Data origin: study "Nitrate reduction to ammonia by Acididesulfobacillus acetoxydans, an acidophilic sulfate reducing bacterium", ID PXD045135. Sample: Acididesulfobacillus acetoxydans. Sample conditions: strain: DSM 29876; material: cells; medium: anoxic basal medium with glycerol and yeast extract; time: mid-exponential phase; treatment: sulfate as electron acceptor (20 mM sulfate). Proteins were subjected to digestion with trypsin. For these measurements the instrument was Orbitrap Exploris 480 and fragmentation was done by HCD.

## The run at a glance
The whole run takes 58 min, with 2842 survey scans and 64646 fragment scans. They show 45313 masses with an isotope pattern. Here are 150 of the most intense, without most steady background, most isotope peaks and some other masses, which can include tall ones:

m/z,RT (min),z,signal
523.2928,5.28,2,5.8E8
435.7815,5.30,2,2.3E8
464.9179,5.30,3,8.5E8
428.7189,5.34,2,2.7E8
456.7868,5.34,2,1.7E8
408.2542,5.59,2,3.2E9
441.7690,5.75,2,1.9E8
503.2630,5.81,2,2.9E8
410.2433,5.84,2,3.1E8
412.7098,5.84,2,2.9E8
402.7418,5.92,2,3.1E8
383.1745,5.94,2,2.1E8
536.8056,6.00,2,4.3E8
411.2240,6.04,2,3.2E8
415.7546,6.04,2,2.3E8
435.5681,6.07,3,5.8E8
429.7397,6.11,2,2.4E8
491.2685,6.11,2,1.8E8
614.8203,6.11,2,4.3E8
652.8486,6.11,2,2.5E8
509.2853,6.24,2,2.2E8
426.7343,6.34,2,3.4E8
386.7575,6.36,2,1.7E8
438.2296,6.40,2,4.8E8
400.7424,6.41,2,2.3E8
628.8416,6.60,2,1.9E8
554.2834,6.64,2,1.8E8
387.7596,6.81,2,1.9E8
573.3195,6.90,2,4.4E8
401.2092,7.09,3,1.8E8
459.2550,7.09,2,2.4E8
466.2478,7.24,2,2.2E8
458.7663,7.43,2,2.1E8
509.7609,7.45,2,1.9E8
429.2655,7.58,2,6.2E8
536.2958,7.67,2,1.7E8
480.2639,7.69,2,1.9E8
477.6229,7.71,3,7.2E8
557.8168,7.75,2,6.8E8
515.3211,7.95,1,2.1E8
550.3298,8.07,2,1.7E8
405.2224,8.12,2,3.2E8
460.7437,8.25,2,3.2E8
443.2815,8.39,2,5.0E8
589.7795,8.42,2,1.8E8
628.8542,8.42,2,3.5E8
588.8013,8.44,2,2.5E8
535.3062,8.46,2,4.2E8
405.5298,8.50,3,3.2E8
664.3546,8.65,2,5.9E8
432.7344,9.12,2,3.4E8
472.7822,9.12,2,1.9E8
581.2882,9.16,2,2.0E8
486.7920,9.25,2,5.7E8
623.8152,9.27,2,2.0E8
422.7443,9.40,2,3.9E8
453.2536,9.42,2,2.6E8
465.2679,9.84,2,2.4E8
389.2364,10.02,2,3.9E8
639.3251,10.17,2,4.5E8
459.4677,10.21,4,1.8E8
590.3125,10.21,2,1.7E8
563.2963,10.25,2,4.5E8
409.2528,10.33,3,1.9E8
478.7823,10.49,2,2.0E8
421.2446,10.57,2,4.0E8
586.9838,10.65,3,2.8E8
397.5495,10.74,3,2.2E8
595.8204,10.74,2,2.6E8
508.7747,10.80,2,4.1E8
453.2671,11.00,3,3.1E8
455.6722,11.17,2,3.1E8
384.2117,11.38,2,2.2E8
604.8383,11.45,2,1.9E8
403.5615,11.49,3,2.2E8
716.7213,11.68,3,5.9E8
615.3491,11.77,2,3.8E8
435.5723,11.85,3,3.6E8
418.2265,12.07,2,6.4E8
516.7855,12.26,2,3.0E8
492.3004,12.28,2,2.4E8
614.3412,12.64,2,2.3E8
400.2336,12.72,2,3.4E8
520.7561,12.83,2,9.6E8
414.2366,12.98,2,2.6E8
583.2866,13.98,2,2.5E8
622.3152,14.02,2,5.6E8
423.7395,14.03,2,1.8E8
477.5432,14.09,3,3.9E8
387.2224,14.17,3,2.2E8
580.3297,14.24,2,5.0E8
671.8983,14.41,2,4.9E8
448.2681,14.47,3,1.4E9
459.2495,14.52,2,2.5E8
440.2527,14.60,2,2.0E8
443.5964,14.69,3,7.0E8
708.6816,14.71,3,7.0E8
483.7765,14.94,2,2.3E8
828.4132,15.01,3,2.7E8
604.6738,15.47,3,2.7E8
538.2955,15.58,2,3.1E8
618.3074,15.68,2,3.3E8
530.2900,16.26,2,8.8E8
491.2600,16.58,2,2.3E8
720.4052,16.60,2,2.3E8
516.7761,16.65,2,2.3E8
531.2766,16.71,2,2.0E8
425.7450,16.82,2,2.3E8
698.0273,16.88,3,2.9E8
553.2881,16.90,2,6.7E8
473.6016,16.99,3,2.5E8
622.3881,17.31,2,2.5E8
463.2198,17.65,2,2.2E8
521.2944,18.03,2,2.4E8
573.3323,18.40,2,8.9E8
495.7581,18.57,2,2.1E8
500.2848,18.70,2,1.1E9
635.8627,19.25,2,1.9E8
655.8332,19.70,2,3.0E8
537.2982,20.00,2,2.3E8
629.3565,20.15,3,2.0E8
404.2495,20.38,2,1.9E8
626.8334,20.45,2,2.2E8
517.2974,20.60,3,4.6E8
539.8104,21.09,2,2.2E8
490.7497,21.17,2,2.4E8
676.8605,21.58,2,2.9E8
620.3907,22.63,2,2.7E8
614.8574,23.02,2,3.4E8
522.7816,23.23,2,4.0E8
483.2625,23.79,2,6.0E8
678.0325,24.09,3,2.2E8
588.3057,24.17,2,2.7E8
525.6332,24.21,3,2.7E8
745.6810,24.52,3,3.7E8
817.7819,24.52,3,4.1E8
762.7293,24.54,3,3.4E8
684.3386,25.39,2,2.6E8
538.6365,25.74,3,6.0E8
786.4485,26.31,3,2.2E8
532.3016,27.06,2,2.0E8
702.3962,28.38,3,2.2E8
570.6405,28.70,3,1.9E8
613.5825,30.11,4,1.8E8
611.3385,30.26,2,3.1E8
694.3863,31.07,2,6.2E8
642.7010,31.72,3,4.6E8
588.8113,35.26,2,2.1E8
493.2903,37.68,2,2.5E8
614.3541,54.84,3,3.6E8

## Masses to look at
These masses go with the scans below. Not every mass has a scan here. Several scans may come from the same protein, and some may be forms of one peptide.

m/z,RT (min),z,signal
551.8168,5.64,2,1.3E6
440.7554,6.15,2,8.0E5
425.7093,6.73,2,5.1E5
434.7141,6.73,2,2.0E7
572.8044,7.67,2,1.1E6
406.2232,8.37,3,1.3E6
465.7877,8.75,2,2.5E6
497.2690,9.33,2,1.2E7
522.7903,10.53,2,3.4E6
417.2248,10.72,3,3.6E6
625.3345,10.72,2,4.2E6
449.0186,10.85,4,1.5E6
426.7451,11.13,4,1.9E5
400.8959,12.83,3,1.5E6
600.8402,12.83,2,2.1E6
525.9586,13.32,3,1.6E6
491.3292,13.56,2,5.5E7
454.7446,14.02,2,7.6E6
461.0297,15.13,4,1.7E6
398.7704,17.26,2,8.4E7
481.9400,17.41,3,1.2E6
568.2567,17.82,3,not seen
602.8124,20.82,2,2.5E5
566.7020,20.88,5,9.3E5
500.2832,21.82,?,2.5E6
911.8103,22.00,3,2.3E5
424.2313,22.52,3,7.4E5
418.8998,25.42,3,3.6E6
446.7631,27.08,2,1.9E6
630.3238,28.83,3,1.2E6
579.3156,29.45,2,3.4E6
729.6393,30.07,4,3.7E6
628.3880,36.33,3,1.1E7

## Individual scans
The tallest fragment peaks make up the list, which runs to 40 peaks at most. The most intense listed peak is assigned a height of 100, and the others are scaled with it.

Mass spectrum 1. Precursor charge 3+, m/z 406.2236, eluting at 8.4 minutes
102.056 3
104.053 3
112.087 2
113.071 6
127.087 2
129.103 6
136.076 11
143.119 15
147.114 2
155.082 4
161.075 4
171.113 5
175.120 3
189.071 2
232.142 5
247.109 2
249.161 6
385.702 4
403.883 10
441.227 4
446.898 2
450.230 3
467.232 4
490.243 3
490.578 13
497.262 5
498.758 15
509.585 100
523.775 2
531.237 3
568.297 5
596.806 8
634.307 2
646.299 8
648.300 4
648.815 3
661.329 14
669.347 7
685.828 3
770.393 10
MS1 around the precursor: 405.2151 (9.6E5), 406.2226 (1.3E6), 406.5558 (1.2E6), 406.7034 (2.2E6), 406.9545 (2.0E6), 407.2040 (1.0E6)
Match: AVLYTTAHNAR
Confidence: 99%
Matched peaks:
immonium R-NH3	112.09
immonium Y	136.08
a2+	143.12
b2+	171.11
y1+	175.12
y7++	385.70
y8++	467.23
y4+	497.26
y9++	523.78
y5+	568.30
y6+	669.35
y7+	770.39

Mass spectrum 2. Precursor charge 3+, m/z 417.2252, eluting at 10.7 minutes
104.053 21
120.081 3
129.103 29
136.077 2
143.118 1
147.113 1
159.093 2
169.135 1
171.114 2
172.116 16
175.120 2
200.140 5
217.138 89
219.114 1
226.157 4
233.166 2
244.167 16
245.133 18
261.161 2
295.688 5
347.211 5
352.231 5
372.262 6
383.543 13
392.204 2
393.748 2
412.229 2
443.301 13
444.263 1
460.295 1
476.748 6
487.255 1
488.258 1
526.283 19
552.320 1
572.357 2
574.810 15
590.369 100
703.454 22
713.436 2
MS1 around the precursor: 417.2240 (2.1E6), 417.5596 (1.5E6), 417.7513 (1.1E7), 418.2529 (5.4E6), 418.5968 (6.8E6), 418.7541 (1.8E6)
Match: TPVERDTLYR
Confidence: 90%
Matched peaks:
immonium Y	136.08
a2+	171.11
y1+	175.12
y9+++	383.54
y6++	412.23
y7++	476.75
y8++	526.28
y4+	552.32
y9++	574.81

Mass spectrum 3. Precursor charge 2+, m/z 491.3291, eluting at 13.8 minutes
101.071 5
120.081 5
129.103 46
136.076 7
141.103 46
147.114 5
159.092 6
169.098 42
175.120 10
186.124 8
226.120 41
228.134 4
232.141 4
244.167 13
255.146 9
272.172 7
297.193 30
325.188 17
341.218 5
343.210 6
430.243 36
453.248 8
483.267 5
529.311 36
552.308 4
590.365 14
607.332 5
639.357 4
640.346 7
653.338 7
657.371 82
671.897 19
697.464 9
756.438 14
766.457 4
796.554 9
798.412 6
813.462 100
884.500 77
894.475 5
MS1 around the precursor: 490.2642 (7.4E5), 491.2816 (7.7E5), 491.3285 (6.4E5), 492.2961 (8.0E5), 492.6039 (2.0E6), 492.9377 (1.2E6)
Match: GKVLQVLPK
Confidence: 90%
Matched peaks:
immonium Q	101.07
y1-H2O+	129.10
y1+	147.11
b2-NH3+	169.10
b2+	186.12
y2+	244.17
y6+	697.46

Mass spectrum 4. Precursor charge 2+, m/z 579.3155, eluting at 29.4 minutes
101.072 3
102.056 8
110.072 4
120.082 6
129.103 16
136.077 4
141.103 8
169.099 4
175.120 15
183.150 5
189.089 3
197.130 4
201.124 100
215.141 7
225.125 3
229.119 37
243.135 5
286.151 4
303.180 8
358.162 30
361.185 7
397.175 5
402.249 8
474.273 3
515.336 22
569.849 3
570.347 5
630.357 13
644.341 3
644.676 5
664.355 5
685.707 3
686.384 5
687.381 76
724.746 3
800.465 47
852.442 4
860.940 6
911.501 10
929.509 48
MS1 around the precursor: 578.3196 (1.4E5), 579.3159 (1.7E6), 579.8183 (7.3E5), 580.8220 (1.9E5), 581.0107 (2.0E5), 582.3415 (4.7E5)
Match: DIELGDLVQR
Confidence: 99%
Matched peaks:
immonium Q	101.07
immonium E	102.06
y1+	175.12
a2+	201.12
internal IE-CO	215.14
internal IE-H2O	225.13
b2+	229.12
internal IE	243.14
y2-NH3+	286.15
y2+	303.18
b3+	358.16
y3+	402.25
y4+	515.34
y5+	630.36
y6+	687.38
y7+	800.47
y8-H2O+	911.50
y8+	929.51

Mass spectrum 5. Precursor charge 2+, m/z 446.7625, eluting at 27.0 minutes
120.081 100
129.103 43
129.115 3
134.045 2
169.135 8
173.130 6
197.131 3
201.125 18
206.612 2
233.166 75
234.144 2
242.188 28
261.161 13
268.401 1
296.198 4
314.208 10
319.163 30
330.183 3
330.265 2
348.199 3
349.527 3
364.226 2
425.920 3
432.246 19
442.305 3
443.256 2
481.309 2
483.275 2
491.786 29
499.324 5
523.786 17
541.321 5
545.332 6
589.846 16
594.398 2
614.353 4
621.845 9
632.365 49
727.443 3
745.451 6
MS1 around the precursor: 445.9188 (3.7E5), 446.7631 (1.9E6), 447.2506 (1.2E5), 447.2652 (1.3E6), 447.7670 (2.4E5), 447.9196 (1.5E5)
Match: FLSILKGD
Confidence: 99%
Matched peaks:
immonium F	120.08
y1+	134.05
internal LS-CO	173.13
internal LS	201.13
a2+	233.17
internal LK	242.19
b2+	261.16
internal LSI-H2O	296.20
internal LSI	314.21
y3+	319.16
b3-H2O+	330.18
y7-H2O++	364.23
y4+	432.25
internal SILK	442.31
y5+	545.33
y6-H2O+	614.35
y6+	632.37
y7-H2O+	727.44
y7+	745.45

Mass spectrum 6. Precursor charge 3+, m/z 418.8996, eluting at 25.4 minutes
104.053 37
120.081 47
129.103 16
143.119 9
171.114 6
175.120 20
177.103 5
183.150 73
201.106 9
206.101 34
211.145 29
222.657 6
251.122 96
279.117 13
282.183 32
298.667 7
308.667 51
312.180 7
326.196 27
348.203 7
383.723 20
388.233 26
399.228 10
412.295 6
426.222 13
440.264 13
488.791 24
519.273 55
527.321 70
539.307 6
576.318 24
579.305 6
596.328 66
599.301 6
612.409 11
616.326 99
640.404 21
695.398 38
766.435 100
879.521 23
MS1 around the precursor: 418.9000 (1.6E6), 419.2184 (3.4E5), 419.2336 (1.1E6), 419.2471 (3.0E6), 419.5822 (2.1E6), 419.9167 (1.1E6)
Match: MFPIAVGLNHR
Confidence: 99%
Matched peaks:
immonium M	104.05
immonium F	120.08
internal AV-CO	143.12
internal AV	171.11
y1+	175.12
internal PI-CO	183.15
internal PI	211.15
a2+	251.12
b2+	279.12
internal PIA	282.18
y5++	298.67
y2+	312.18
y9+++	326.20
y6++	348.20
y7++	383.72
y3+	426.22
y8++	440.26
y9++	488.79
y4+	539.31
y5-NH3+	579.31
y5+	596.33
y6+	695.40
y7+	766.44
y8+	879.52
Further peaks fit a co-eluting peptide: KLGLDIPMNVR, 3+, precursor 419.25. Ions: y3+ 388.23, b4+ 412.30, y4+ 519.27, b5+ 527.32, y5+ 616.33, b6+ 640.40

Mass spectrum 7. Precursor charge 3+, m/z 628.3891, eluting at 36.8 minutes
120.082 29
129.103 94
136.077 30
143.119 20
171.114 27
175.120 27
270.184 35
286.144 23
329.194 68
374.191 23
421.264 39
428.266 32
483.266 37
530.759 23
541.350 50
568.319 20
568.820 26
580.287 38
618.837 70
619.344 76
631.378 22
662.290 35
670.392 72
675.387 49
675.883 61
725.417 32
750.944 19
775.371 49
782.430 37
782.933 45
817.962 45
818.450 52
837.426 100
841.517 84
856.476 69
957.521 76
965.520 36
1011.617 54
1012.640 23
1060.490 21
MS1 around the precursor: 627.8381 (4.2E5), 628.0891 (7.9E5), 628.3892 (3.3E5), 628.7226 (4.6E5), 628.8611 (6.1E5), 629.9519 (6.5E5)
Match: IGVIGLGYVGLPLAVEKGK
Confidence: 90%
Matched peaks:
y1-H2O+	129.10
immonium Y	136.08
a2+	143.12
b2+	171.11
b3+	270.18
y8++	421.26
y6+	631.38
y15++	750.94
y8+	841.52
y10+	1011.62
Further peaks fit a co-eluting peptide: LSVTWELVPGR, 2+, precursor 628.86. Ions: y1+ 175.12, y3+ 329.19, y4+ 428.27, y5+ 541.35, y6+ 670.39, y7+ 856.48, y8+ 957.52

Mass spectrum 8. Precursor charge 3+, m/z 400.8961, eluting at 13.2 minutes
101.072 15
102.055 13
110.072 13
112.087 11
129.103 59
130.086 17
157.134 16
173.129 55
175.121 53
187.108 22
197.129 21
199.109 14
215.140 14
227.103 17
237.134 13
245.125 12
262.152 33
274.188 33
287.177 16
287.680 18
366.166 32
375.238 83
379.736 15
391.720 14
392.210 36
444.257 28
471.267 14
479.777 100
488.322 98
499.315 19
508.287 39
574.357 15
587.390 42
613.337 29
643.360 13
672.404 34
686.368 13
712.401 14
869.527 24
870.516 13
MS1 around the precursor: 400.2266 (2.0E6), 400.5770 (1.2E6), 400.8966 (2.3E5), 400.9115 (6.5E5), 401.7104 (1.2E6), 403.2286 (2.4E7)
Match: ELAERLQVSR
Confidence: 99%
Matched peaks:
immonium Q	101.07
a1+	102.06
immonium R-NH3	112.09
y1+	175.12
a2+	215.14
y2-NH3+	245.13
y2+	262.15
y6++	379.74
y7++	444.26
y4-H2O+	471.27
y8++	479.78
b6+	712.40
Further peaks fit a co-eluting peptide: TTKGPQVLLSR, 3+, precursor 400.58. Ions: y3+ 375.24, y4+ 488.32, y5+ 587.39, b6+ 613.34, y8+ 869.53

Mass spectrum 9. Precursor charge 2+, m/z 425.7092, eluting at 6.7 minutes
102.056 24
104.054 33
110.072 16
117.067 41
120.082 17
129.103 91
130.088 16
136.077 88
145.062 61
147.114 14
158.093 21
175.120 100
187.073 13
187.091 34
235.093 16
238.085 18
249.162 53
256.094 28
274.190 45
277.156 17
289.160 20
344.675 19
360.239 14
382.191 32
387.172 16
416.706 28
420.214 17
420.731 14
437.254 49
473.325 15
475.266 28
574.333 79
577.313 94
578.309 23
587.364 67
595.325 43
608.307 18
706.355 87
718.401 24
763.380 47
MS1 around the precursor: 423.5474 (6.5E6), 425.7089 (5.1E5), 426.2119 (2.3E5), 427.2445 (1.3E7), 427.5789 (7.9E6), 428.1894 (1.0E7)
Match: SGE[Dehydrated]GTYVR
Confidence: 55%
Alternative assignments: SGEGT[Dehydrated]YVR 30%
These differ only in where the modification sits.
Matched peaks (best match):
a2+	117.07
immonium Y	136.08
b2+	145.06
y1-NH3+	158.09
y1+	175.12
b3-H2O+	238.09
b3+	256.09
y2+	274.19
y5-H2O++	289.16
y6-H2O++	344.68
y7++	382.19
precursor-H2O++	416.71
y3+	437.25
y5-H2O+	577.31
y5+	595.33
y6+	706.36
y7+	763.38

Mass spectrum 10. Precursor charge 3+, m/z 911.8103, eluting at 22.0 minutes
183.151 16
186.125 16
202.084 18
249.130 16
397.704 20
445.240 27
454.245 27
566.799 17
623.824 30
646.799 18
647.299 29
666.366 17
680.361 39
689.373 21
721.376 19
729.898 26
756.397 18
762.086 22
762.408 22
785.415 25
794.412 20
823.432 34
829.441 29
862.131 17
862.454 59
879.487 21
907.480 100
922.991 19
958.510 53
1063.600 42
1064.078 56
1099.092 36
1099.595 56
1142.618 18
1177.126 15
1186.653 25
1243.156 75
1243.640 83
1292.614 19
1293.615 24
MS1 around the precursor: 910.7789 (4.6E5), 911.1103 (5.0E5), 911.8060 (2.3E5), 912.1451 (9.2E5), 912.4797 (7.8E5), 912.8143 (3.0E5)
Match: HTRPSQSLPQGGIVEKEAPIASSNVM
Confidence: 90%
Matched peaks:
internal SN	202.08
y2+	249.13
b7++	397.70
b8-H2O++	445.24
b8++	454.25
b10++	566.80
b12++	623.82
b13++	680.36
b14-NH3++	721.38
b14++	729.90
b15-H2O++	785.42
b15++	794.41
a8+	879.49
b8+	907.48
b17++	922.99
b18++	958.51
b21++	1099.09
b21++ M+1	1099.60
b22++	1142.62
b23-H2O++	1177.13
b24++	1243.16

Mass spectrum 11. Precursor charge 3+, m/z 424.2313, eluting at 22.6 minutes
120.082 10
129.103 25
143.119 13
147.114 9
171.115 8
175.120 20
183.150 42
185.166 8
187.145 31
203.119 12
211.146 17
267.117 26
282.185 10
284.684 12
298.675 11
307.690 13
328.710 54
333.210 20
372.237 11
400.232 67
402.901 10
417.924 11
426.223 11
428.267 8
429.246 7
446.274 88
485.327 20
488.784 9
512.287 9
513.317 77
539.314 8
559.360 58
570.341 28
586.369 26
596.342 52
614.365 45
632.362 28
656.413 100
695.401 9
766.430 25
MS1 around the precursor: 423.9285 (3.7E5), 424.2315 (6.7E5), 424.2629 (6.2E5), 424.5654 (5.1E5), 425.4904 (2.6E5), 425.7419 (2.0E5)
Relative to scan 6, the neutral mass is about 16.00 Da heavier. Shared peaks include scan 6's y1+, y3+, y4+, y6+, y7+ and y9++.
Match: M[Oxidation]FPIAVGLNHR
Confidence: 90%
Matched peaks:
immonium F	120.08
y1+	175.12
a2+	267.12
precursor-CH4SO+++	402.90
y3+	426.22
y9++	488.78
b5-CH4SO+	512.29
y4+	539.31
y6+	695.40
y7+	766.43
Further peaks fit a co-eluting peptide: RGSVLTPLGTLR, 3+, precursor 423.93. Ions: b4+ 400.23, y4+ 446.27, b5+ 513.32, y5+ 559.36, b6+ 614.37, y6+ 656.41

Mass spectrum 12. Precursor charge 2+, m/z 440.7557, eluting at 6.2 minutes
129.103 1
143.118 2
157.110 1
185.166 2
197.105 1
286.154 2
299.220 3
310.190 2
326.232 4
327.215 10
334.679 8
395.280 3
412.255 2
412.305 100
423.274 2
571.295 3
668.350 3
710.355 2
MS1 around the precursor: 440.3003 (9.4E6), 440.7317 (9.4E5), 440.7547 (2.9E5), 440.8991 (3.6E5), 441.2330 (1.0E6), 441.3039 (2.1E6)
Match: IVPPANNR
Confidence: 90%
Matched peaks:
y1-H2O+	157.11
a2+	185.17
y5++	286.15
y6++	334.68
y5+	571.30
y6+	668.35

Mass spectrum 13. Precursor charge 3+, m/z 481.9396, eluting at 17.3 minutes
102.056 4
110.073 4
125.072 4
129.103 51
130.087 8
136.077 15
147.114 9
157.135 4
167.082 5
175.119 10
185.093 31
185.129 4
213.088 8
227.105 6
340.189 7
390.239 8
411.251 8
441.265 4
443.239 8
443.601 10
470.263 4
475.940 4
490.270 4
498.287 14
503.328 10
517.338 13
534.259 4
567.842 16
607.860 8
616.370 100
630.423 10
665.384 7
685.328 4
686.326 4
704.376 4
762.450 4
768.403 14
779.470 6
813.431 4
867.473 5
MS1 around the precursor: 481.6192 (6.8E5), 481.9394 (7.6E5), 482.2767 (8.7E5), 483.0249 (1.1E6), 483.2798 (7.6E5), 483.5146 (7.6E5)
Match: DPPELLPHTIRR
Confidence: 90%
Matched peaks:
immonium E	102.06
immonium H	110.07
y1+	175.12
a2+	185.09
b2+	213.09
internal PE	227.11
internal PEL	340.19
y6++	390.24
y10+++	411.25
y11+++	443.60
precursor-H2O+++	475.94
y8++	503.33
b5-H2O+	534.26
y9++	567.84
y10-NH3++	607.86
y10++	616.37
y5-NH3+	665.38
y6-NH3+	762.45
y6+	779.47
Further peaks fit a co-eluting peptide: IDRENGKISLGLK, 3+, precursor 481.62. Ions: y1+ 147.11, y5+ 517.34, y6+ 630.42, b6+ 685.33, b7+ 813.43

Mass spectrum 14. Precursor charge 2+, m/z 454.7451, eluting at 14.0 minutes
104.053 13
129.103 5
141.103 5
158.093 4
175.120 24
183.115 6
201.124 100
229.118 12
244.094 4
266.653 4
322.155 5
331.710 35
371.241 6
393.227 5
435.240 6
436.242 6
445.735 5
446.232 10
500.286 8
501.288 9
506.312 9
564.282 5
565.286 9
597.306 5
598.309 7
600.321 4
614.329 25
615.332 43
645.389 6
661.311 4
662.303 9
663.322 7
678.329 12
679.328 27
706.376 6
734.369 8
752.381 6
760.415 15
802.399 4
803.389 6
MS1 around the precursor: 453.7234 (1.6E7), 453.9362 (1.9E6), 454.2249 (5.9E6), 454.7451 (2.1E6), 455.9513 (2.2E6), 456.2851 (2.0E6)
Match: MDRLFAR
Confidence: 99%
Matched peaks:
immonium M	104.05
y1-NH3+	158.09
y1+	175.12
y5++	331.71
y3+	393.23
precursor-H2O++	445.74
precursor-NH3++	446.23
y4+	506.31
y5-NH3+	645.39
a6+	706.38
b6+	734.37
y6-NH3+	760.42

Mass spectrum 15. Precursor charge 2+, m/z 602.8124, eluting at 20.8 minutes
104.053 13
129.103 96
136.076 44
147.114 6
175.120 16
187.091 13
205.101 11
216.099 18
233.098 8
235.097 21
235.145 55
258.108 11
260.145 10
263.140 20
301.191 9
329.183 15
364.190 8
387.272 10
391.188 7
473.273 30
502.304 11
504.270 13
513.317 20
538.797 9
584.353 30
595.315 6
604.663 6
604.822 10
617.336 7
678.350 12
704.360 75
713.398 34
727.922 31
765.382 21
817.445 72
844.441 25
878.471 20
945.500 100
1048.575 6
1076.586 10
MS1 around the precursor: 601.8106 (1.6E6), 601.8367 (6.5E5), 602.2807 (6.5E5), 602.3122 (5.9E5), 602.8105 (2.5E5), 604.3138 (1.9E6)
Match: no reliable match

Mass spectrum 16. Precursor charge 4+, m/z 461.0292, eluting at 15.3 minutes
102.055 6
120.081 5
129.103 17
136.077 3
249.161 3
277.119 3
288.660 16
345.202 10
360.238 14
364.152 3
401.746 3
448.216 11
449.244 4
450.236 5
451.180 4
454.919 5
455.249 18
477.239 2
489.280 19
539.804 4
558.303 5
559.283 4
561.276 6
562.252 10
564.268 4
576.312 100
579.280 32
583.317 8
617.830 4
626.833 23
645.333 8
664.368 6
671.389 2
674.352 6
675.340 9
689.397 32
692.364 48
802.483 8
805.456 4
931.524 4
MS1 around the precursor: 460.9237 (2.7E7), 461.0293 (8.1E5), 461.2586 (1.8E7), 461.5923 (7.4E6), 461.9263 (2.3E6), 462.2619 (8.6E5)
Match: LRKDPPELLPHTIRR
Confidence: 60%
Matched peaks:
immonium E	102.06
b6-H2O++	345.20
b6-H2O+	689.40
b8-H2O+	931.52
Further peaks fit a co-eluting peptide: KSSFELLSEGRK, 3+, precursor 460.92. Ions: y3+ 360.24, b4+ 450.24, y4+ 489.28, y5+ 576.31, b5+ 579.28, b6+ 692.36, y7+ 802.48

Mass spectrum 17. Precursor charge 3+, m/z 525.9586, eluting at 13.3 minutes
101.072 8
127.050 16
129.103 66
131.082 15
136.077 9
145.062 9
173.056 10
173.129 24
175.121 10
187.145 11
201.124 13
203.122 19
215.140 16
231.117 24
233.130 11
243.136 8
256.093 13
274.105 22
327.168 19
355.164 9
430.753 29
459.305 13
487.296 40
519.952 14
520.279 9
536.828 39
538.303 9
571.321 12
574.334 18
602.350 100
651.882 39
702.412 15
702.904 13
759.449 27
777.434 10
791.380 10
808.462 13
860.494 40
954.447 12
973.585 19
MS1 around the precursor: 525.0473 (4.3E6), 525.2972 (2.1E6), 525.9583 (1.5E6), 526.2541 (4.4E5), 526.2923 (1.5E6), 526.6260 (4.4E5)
Match: GDTVMVITGKDVGRK
Confidence: 99%
Matched peaks:
y1-H2O+	129.10
a2+	145.06
b2+	173.06
internal TV-CO	173.13
internal IT-CO	187.15
internal TV	201.12
internal VM-CO	203.12
internal IT	215.14
internal VM	231.12
b3-H2O+	256.09
b3+	274.11
b4-H2O+	355.16
y8++	430.75
y4+	459.31
y9++	487.30
precursor-H2O+++	519.95
precursor-NH3+++	520.28
y10++	536.83
y5+	574.33
y11++	602.35
y12++	651.88
y7+	759.45
y8+	860.49
y9+	973.59

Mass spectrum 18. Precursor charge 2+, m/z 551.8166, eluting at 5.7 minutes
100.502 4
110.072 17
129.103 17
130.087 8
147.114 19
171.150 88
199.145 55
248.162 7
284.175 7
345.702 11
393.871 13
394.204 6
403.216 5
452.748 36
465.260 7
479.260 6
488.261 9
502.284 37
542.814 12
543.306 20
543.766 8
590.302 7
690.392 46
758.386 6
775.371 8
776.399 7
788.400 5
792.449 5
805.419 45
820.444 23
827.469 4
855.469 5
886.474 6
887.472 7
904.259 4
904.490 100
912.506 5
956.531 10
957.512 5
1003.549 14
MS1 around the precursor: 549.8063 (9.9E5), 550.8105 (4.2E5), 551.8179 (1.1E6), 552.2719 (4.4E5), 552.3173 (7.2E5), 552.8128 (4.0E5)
Match: VVVDTRNATK
Confidence: 99%
Matched peaks:
y1-H2O+	129.10
y1-NH3+	130.09
y1+	147.11
a2+	171.15
b2+	199.15
y2+	248.16
y6++	345.70
y7-H2O++	394.20
y7++	403.22
y8++	452.75
y9++	502.28
precursor-H2O++	542.81
precursor-NH3++	543.31
y6+	690.39
y7-NH3+	788.40
y7+	805.42
b8+	855.47
y8-H2O+	886.47
y8-NH3+	887.47
y8+	904.49
b9+	956.53
y9+	1003.55

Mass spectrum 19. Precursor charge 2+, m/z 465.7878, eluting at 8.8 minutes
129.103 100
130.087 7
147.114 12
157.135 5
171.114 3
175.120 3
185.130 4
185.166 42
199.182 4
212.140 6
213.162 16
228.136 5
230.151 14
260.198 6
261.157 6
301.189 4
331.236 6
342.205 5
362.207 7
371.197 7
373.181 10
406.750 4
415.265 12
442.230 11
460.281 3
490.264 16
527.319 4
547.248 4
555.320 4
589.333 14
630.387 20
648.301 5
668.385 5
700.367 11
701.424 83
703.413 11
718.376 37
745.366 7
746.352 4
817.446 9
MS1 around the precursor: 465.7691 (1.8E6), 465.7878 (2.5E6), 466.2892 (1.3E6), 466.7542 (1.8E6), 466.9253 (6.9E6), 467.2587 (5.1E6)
Match: TKAGIEALK
Confidence: 99%
Matched peaks:
y1-H2O+	129.10
y1-NH3+	130.09
y1+	147.11
b2-H2O+	212.14
b2+	230.15
y2+	260.20
b3+	301.19
y3+	331.24
internal AGIE	371.20
y8-NH3++	406.75
y8++	415.27
y4+	460.28
y6+	630.39
y7+	701.42
Further peaks fit a co-eluting peptide: LVEVGATNK, 2+, precursor 465.77. Ions: b2+ 213.16, y2+ 261.16, b3+ 342.21, y3+ 362.21, y5+ 490.26, y6+ 589.33, y7+ 718.38, y8+ 817.45

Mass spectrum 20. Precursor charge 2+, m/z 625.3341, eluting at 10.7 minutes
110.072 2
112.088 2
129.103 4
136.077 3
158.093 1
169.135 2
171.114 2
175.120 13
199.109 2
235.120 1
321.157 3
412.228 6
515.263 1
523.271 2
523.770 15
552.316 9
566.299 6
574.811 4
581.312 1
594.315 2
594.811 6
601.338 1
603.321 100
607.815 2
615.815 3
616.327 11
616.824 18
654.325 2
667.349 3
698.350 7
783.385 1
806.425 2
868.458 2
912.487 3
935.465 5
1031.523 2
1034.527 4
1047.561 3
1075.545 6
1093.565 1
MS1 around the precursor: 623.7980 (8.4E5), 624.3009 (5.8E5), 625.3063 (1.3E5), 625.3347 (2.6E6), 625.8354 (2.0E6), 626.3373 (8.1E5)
Same neutral mass as scan 2, in a different charge state and at about the same time. The peaks in common include scan 2's y1+, y4+, y6++ and y9++.
Match: TPVERDTLYR
Confidence: 99%
Matched peaks:
immonium R-NH3	112.09
immonium Y	136.08
y1-NH3+	158.09
a2+	171.11
y1+	175.12
b2+	199.11
y2-NH3+	321.16
y6++	412.23
y4+	552.32
b5-NH3+	566.30
y9++	574.81
precursor-H2O++	616.33
precursor-NH3++	616.82
y5+	667.35
b6+	698.35
y6-NH3+	806.43
b8+	912.49
y7-NH3+	935.47
y8-NH3+	1034.53
a9+	1047.56
b9+	1075.55

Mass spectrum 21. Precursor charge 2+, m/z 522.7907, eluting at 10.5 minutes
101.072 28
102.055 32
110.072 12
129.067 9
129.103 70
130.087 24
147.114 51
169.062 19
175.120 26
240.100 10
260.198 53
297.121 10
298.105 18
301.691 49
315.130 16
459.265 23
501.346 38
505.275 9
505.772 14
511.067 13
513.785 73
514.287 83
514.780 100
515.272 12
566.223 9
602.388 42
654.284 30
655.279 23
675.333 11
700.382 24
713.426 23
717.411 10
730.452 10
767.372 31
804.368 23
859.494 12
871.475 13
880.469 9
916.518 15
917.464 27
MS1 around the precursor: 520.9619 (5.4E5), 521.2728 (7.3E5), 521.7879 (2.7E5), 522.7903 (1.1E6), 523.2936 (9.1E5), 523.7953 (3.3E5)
Match: QGEQTGAILK
Confidence: 99%
Matched peaks:
a1+	101.07
immonium E	102.06
internal GA	129.07
y1-H2O+	129.10
y1-NH3+	130.09
y1+	147.11
b2-NH3+	169.06
y2+	260.20
b3-H2O+	297.12
b3-NH3+	298.11
y6++	301.69
b3+	315.13
y5+	501.35
precursor-H2O++	513.79
precursor-NH3++	514.29
y6+	602.39
b7-H2O+	654.28
b7-NH3+	655.28
y7-NH3+	713.43
y7+	730.45
b8-H2O+	767.37
y8+	859.49
b9-H2O+	880.47
y9+	916.52

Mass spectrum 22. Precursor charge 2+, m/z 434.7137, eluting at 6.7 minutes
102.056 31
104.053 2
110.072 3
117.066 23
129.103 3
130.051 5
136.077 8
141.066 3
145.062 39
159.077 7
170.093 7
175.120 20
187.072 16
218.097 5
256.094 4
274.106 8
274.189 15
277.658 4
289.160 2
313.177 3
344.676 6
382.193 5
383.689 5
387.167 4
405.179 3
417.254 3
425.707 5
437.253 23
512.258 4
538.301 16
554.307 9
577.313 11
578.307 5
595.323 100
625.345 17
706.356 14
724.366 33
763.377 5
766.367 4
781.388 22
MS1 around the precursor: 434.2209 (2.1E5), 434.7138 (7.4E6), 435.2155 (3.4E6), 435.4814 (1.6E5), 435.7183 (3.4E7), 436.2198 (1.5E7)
Match: SGEGTYVR
Confidence: 99%
Matched peaks:
immonium E	102.06
a2+	117.07
immonium Y	136.08
internal GT-H2O	141.07
b2+	145.06
internal GT	159.08
y1+	175.12
internal GE	187.07
b3-H2O+	256.09
b3+	274.11
y2+	274.19
y5-H2O++	289.16
y7-H2O++	382.19
precursor-H2O++	425.71
y3+	437.25
y4+	538.30
y5-H2O+	577.31
y5+	595.32
y6-H2O+	706.36
y6+	724.37
y7-H2O+	763.38
y7+	781.39

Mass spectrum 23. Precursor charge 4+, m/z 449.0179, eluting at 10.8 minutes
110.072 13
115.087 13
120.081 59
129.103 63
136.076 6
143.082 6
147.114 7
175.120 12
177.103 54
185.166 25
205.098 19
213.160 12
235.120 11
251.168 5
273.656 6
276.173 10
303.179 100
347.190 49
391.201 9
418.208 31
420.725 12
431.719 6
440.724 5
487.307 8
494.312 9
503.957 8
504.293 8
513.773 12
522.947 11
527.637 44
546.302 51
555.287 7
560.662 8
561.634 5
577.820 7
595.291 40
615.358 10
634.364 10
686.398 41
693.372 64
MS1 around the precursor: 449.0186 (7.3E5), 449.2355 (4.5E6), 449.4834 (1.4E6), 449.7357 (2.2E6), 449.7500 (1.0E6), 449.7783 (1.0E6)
Match: LVAGGKLKPGDRLPSER
Confidence: 99%
Matched peaks:
y1+	175.12
a2+	185.17
b2+	213.16
y3+	391.20
y14+++	503.96
y14+++ M+1	504.29
y9++	513.77
y15+++	527.64
y16+++	560.66
y10++	577.82
y11++	634.36

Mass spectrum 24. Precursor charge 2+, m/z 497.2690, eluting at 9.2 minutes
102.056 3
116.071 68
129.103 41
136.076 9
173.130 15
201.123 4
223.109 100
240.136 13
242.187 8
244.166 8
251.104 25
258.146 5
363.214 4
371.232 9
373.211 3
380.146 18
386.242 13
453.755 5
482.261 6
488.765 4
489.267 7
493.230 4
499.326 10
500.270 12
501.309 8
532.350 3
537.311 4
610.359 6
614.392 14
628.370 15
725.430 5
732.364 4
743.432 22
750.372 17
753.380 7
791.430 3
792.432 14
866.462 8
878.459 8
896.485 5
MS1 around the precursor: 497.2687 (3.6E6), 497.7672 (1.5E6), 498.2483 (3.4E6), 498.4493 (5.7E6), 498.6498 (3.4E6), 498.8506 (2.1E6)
Match: SYELKEKP
Confidence: 99%
Matched peaks:
immonium E	102.06
y1+	116.07
immonium Y	136.08
a2+	223.11
internal KE-H2O	240.14
internal LK	242.19
y2+	244.17
b2+	251.10
internal KE	258.15
y6-H2O++	363.21
internal ELK	371.23
y3+	373.21
b3+	380.15
internal KEK	386.24
y7++	453.76
b4+	493.23
internal LKEK	499.33
internal ELKE	500.27
y4+	501.31
y5+	614.39
y6-H2O+	725.43
b6-H2O+	732.36
y6+	743.43
b6+	750.37
b7+	878.46

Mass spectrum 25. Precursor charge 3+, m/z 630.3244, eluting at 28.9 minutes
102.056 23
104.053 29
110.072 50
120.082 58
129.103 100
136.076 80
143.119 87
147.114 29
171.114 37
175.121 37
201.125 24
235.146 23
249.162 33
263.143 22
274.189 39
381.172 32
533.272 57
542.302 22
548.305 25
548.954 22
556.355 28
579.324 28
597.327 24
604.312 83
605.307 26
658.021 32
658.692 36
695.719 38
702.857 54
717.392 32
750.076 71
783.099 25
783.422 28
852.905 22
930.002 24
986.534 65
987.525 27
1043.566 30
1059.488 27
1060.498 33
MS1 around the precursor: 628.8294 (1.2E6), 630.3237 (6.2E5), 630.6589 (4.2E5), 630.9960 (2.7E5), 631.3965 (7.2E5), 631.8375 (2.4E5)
Match: KVMDDQGLGDLLAGSDVR
Confidence: 90%
Matched peaks:
immonium M	104.05
y1+	175.12
y2+	274.19
y5+	533.27
y6+	604.31
y7+	717.39
b10+	1059.49
b10+ M+1	1060.50

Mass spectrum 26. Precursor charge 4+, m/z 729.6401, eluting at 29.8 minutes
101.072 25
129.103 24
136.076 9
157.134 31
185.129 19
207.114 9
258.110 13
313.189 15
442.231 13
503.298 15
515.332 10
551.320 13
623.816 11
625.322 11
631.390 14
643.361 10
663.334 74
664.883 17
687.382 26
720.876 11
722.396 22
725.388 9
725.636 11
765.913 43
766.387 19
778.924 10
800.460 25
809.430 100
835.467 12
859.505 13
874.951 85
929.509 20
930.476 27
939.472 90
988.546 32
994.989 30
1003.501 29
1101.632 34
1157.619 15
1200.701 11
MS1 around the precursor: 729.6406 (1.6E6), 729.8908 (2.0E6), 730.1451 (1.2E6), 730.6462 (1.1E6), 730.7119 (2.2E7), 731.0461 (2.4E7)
Compared with scan 4, the neutral mass is about 1757.91 Da heavier. The peaks in common include that scan's y4+, y6+, y7+ and y8+.
Match: RVDKVNAGENYIGDVKDIELGDLVQR
Confidence: 90%
Matched peaks:
immonium Q	101.07
immonium Y	136.08
y4+	515.33
b11++	623.82
b17+++	625.32
y11++	643.36
y6+	687.38
precursor-NH3++++	725.39
precursor-NH3++++ M+1	725.64
b14++	766.39
y14++	778.92
y7+	800.46
y15++	835.47
y8+	929.51
y10+	1157.62

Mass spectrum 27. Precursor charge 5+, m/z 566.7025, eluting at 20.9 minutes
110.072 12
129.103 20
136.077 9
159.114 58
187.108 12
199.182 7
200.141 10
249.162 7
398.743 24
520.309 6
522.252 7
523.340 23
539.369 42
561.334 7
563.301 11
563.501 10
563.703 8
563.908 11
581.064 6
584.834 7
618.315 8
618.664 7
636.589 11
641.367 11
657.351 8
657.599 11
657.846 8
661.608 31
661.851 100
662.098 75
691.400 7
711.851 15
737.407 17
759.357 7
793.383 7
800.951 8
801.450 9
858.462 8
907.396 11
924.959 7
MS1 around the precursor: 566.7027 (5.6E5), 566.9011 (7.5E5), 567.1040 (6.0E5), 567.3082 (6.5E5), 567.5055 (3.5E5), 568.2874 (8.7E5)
Match: SVTADRVFTHDGYVLEKDGRPIPTR
Confidence: 90%
Matched peaks:
immonium H	110.07
immonium Y	136.08
a2+	159.11
b2+	187.11
y7++	398.74
y9++	520.31
precursor-NH3^5	563.30
precursor-NH3^5 M+1	563.50
precursor-NH3^5 M+2	563.70
precursor-NH3^5 M+3	563.91
y10++	584.83
y16+++	618.32
y11++	641.37
y14++	800.95
y14++ M+1	801.45
y15++	858.46

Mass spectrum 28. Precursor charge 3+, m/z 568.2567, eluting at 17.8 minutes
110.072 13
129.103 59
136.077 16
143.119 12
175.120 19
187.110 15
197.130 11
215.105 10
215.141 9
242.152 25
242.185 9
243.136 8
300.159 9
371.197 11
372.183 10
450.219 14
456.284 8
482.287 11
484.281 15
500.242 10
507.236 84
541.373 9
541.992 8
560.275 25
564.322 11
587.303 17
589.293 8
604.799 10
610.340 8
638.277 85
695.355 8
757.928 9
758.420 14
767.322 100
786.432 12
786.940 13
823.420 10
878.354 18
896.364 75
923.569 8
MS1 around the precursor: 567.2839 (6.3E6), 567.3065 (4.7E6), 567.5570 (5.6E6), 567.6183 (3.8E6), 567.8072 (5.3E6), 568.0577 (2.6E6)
Match: unidentified

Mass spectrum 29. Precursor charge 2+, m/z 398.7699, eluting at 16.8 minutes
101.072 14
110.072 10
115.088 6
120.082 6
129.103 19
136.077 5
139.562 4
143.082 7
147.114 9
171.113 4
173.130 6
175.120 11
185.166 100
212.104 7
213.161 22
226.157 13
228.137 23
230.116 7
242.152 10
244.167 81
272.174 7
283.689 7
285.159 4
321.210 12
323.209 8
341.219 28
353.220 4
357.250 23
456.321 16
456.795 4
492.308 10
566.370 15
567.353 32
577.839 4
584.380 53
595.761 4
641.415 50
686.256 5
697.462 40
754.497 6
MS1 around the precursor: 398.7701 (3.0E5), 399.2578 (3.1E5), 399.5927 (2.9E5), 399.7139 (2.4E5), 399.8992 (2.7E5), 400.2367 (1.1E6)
Compared with scan 3, this peptide measures about 185.12 Da lighter. Recurring here: that scan's y1+, y2+ and y6+.
Match: VLQVLPK
Confidence: 99%
Matched peaks:
immonium Q	101.07
y1-H2O+	129.10
y1+	147.11
a2+	185.17
b2+	213.16
y2-H2O+	226.16
internal QV	228.14
internal LQ	242.15
y2+	244.17
b3-H2O+	323.21
b3+	341.22
y3+	357.25
y4+	456.32
y5-NH3+	567.35
y5+	584.38
y6+	697.46

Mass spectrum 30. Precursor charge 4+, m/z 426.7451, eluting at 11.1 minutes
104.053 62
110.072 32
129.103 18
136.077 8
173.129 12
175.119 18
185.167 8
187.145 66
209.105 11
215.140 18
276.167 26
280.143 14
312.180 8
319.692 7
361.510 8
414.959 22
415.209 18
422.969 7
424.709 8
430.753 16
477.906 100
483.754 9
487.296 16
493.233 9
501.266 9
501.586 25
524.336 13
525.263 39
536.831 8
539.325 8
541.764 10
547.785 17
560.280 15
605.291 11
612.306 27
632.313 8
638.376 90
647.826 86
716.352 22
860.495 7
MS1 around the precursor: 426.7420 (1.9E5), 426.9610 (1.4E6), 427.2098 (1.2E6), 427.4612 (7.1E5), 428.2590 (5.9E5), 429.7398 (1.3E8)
Against scan 17, the neutral mass is about 128.10 Da heavier. Shared peaks include that scan's y8+, y8++, y9++ and y10++.
Match: KGDTVMVITGKDVGRK
Confidence: 90%
Matched peaks:
immonium M	104.05
y1-H2O+	129.10
y8++	430.75
y9++	487.30
b5+	501.27
y10++	536.83
b6+	632.31
y8+	860.50

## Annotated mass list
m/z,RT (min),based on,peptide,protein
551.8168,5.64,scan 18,VVVDTRNATK,UDP-N-acetyl-D-glucosamine 6-dehydrogenase (A0A8S0XUQ6)
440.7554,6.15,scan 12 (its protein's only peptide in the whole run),IVPPANNR,Conserved protein (A0A8S0W416) (rests on one peptide)
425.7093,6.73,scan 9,SGE[Dehydrated]GTYVR (site uncertain),GntR bacterial regulatory protein HTH signature (A0A8S0WGP5)
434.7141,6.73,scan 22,SGEGTYVR,GntR bacterial regulatory protein HTH signature (A0A8S0WGP5)
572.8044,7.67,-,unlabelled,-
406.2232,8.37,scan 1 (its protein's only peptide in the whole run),AVLYTTAHNAR,3-oxoadipate CoA-transferase subunit B (A0A8S0XWL2) (rests on one peptide)
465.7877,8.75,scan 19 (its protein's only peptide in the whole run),TKAGIEALK,Small GTP-binding protein (A0A8S0Y209) (rests on one peptide)
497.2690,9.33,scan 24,SYELKEKP,mqnE
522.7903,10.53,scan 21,QGEQTGAILK,UDP-N-acetylglucosamine 2-epimerase (Non-hydrolysing) (A0A8S0WKV1)
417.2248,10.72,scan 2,TPVERDTLYR,mqnE
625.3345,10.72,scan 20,TPVERDTLYR,mqnE
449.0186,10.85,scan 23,LVAGGKLKPGDRLPSER,GntR bacterial regulatory protein HTH signature (A0A8S0WGP5)
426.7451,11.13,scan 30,KGDTVMVITGKDVGRK,rplX
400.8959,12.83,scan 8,ELAERLQVSR,GntR bacterial regulatory protein HTH signature (A0A8S0WGP5)
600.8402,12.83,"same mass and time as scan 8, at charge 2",ELAERLQVSR,GntR bacterial regulatory protein HTH signature (A0A8S0WGP5)
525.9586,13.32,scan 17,GDTVMVITGKDVGRK,rplX
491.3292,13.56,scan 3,GKVLQVLPK,rplX
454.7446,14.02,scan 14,MDRLFAR,mqnE
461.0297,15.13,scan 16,LRKDPPELLPHTIRR (uncertain),"CRISPR-associated protein Cas5, N-terminal (A0A8S0Y4B0), if the peptide is right"
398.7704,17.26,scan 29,VLQVLPK,rplX
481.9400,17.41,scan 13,DPPELLPHTIRR,"CRISPR-associated protein Cas5, N-terminal (A0A8S0Y4B0)"
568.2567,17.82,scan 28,unlabelled,-
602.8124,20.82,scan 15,unlabelled,-
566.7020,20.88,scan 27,SVTADRVFTHDGYVLEKDGRPIPTR,"CRISPR-associated protein Cas5, N-terminal (A0A8S0Y4B0)"
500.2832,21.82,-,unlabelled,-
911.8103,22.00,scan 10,HTRPSQSLPQGGIVEKEAPIASSNVM,rplX
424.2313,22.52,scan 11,M[Oxidation]FPIAVGLNHR,hemA
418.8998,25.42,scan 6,MFPIAVGLNHR,hemA
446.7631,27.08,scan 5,FLSILKGD,UDP-N-acetylglucosamine 2-epimerase (Non-hydrolysing) (A0A8S0WKV1)
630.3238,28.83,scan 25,KVMDDQGLGDLLAGSDVR,UDP-N-acetylglucosamine 2-epimerase (Non-hydrolysing) (A0A8S0WKV1)
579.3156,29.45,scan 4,DIELGDLVQR,UDP-N-acetyl-D-glucosamine 6-dehydrogenase (A0A8S0XUQ6)
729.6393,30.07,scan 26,RVDKVNAGENYIGDVKDIELGDLVQR,UDP-N-acetyl-D-glucosamine 6-dehydrogenase (A0A8S0XUQ6)
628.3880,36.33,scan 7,IGVIGLGYVGLPLAVEKGK,UDP-N-acetyl-D-glucosamine 6-dehydrogenase (A0A8S0XUQ6)

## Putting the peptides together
- Scans 2, 14, 20 and 24: 3 peptides of Aminodeoxyfutalosine synthase (mqnE, A0A8S0WGB4). These scans cover residues 1-7, 353-362 and 366-373 of its 373 residues.
- Scans 3, 10, 17, 29 and 30: 5 peptides of Large ribosomal subunit protein uL24 (rplX, A0A8S0WEI2). These scans cover residues 12-36 and 51-76 of its 111 residues.
- Scans 4, 7, 18 and 26: 4 peptides of UDP-N-acetyl-D-glucosamine 6-dehydrogenase (DEACI_0263, A0A8S0XUQ6). These scans cover residues 29-47, 61-86 and 430-439 of its 451 residues.
- Scans 5, 21 and 25: 3 peptides of UDP-N-acetylglucosamine 2-epimerase (Non-hydrolysing) (DEACI_0260, A0A8S0WKV1). These scans cover residues 48-57, 220-237 and 329-336 of its 336 residues.
- Scans 8, 9, 22 and 23: 3 peptides of GntR bacterial regulatory protein HTH signature (DEACI_2580, A0A8S0WGP5). These scans cover residues 25-51 and 71-78 of its 237 residues.
- Scans 13 and 27: 2 peptides of CRISPR-associated protein Cas5, N-terminal (DEACI_0125, A0A8S0Y4B0). These scans cover residues 79-90 and 203-227 of its 242 residues. Scan 16 may belong here too.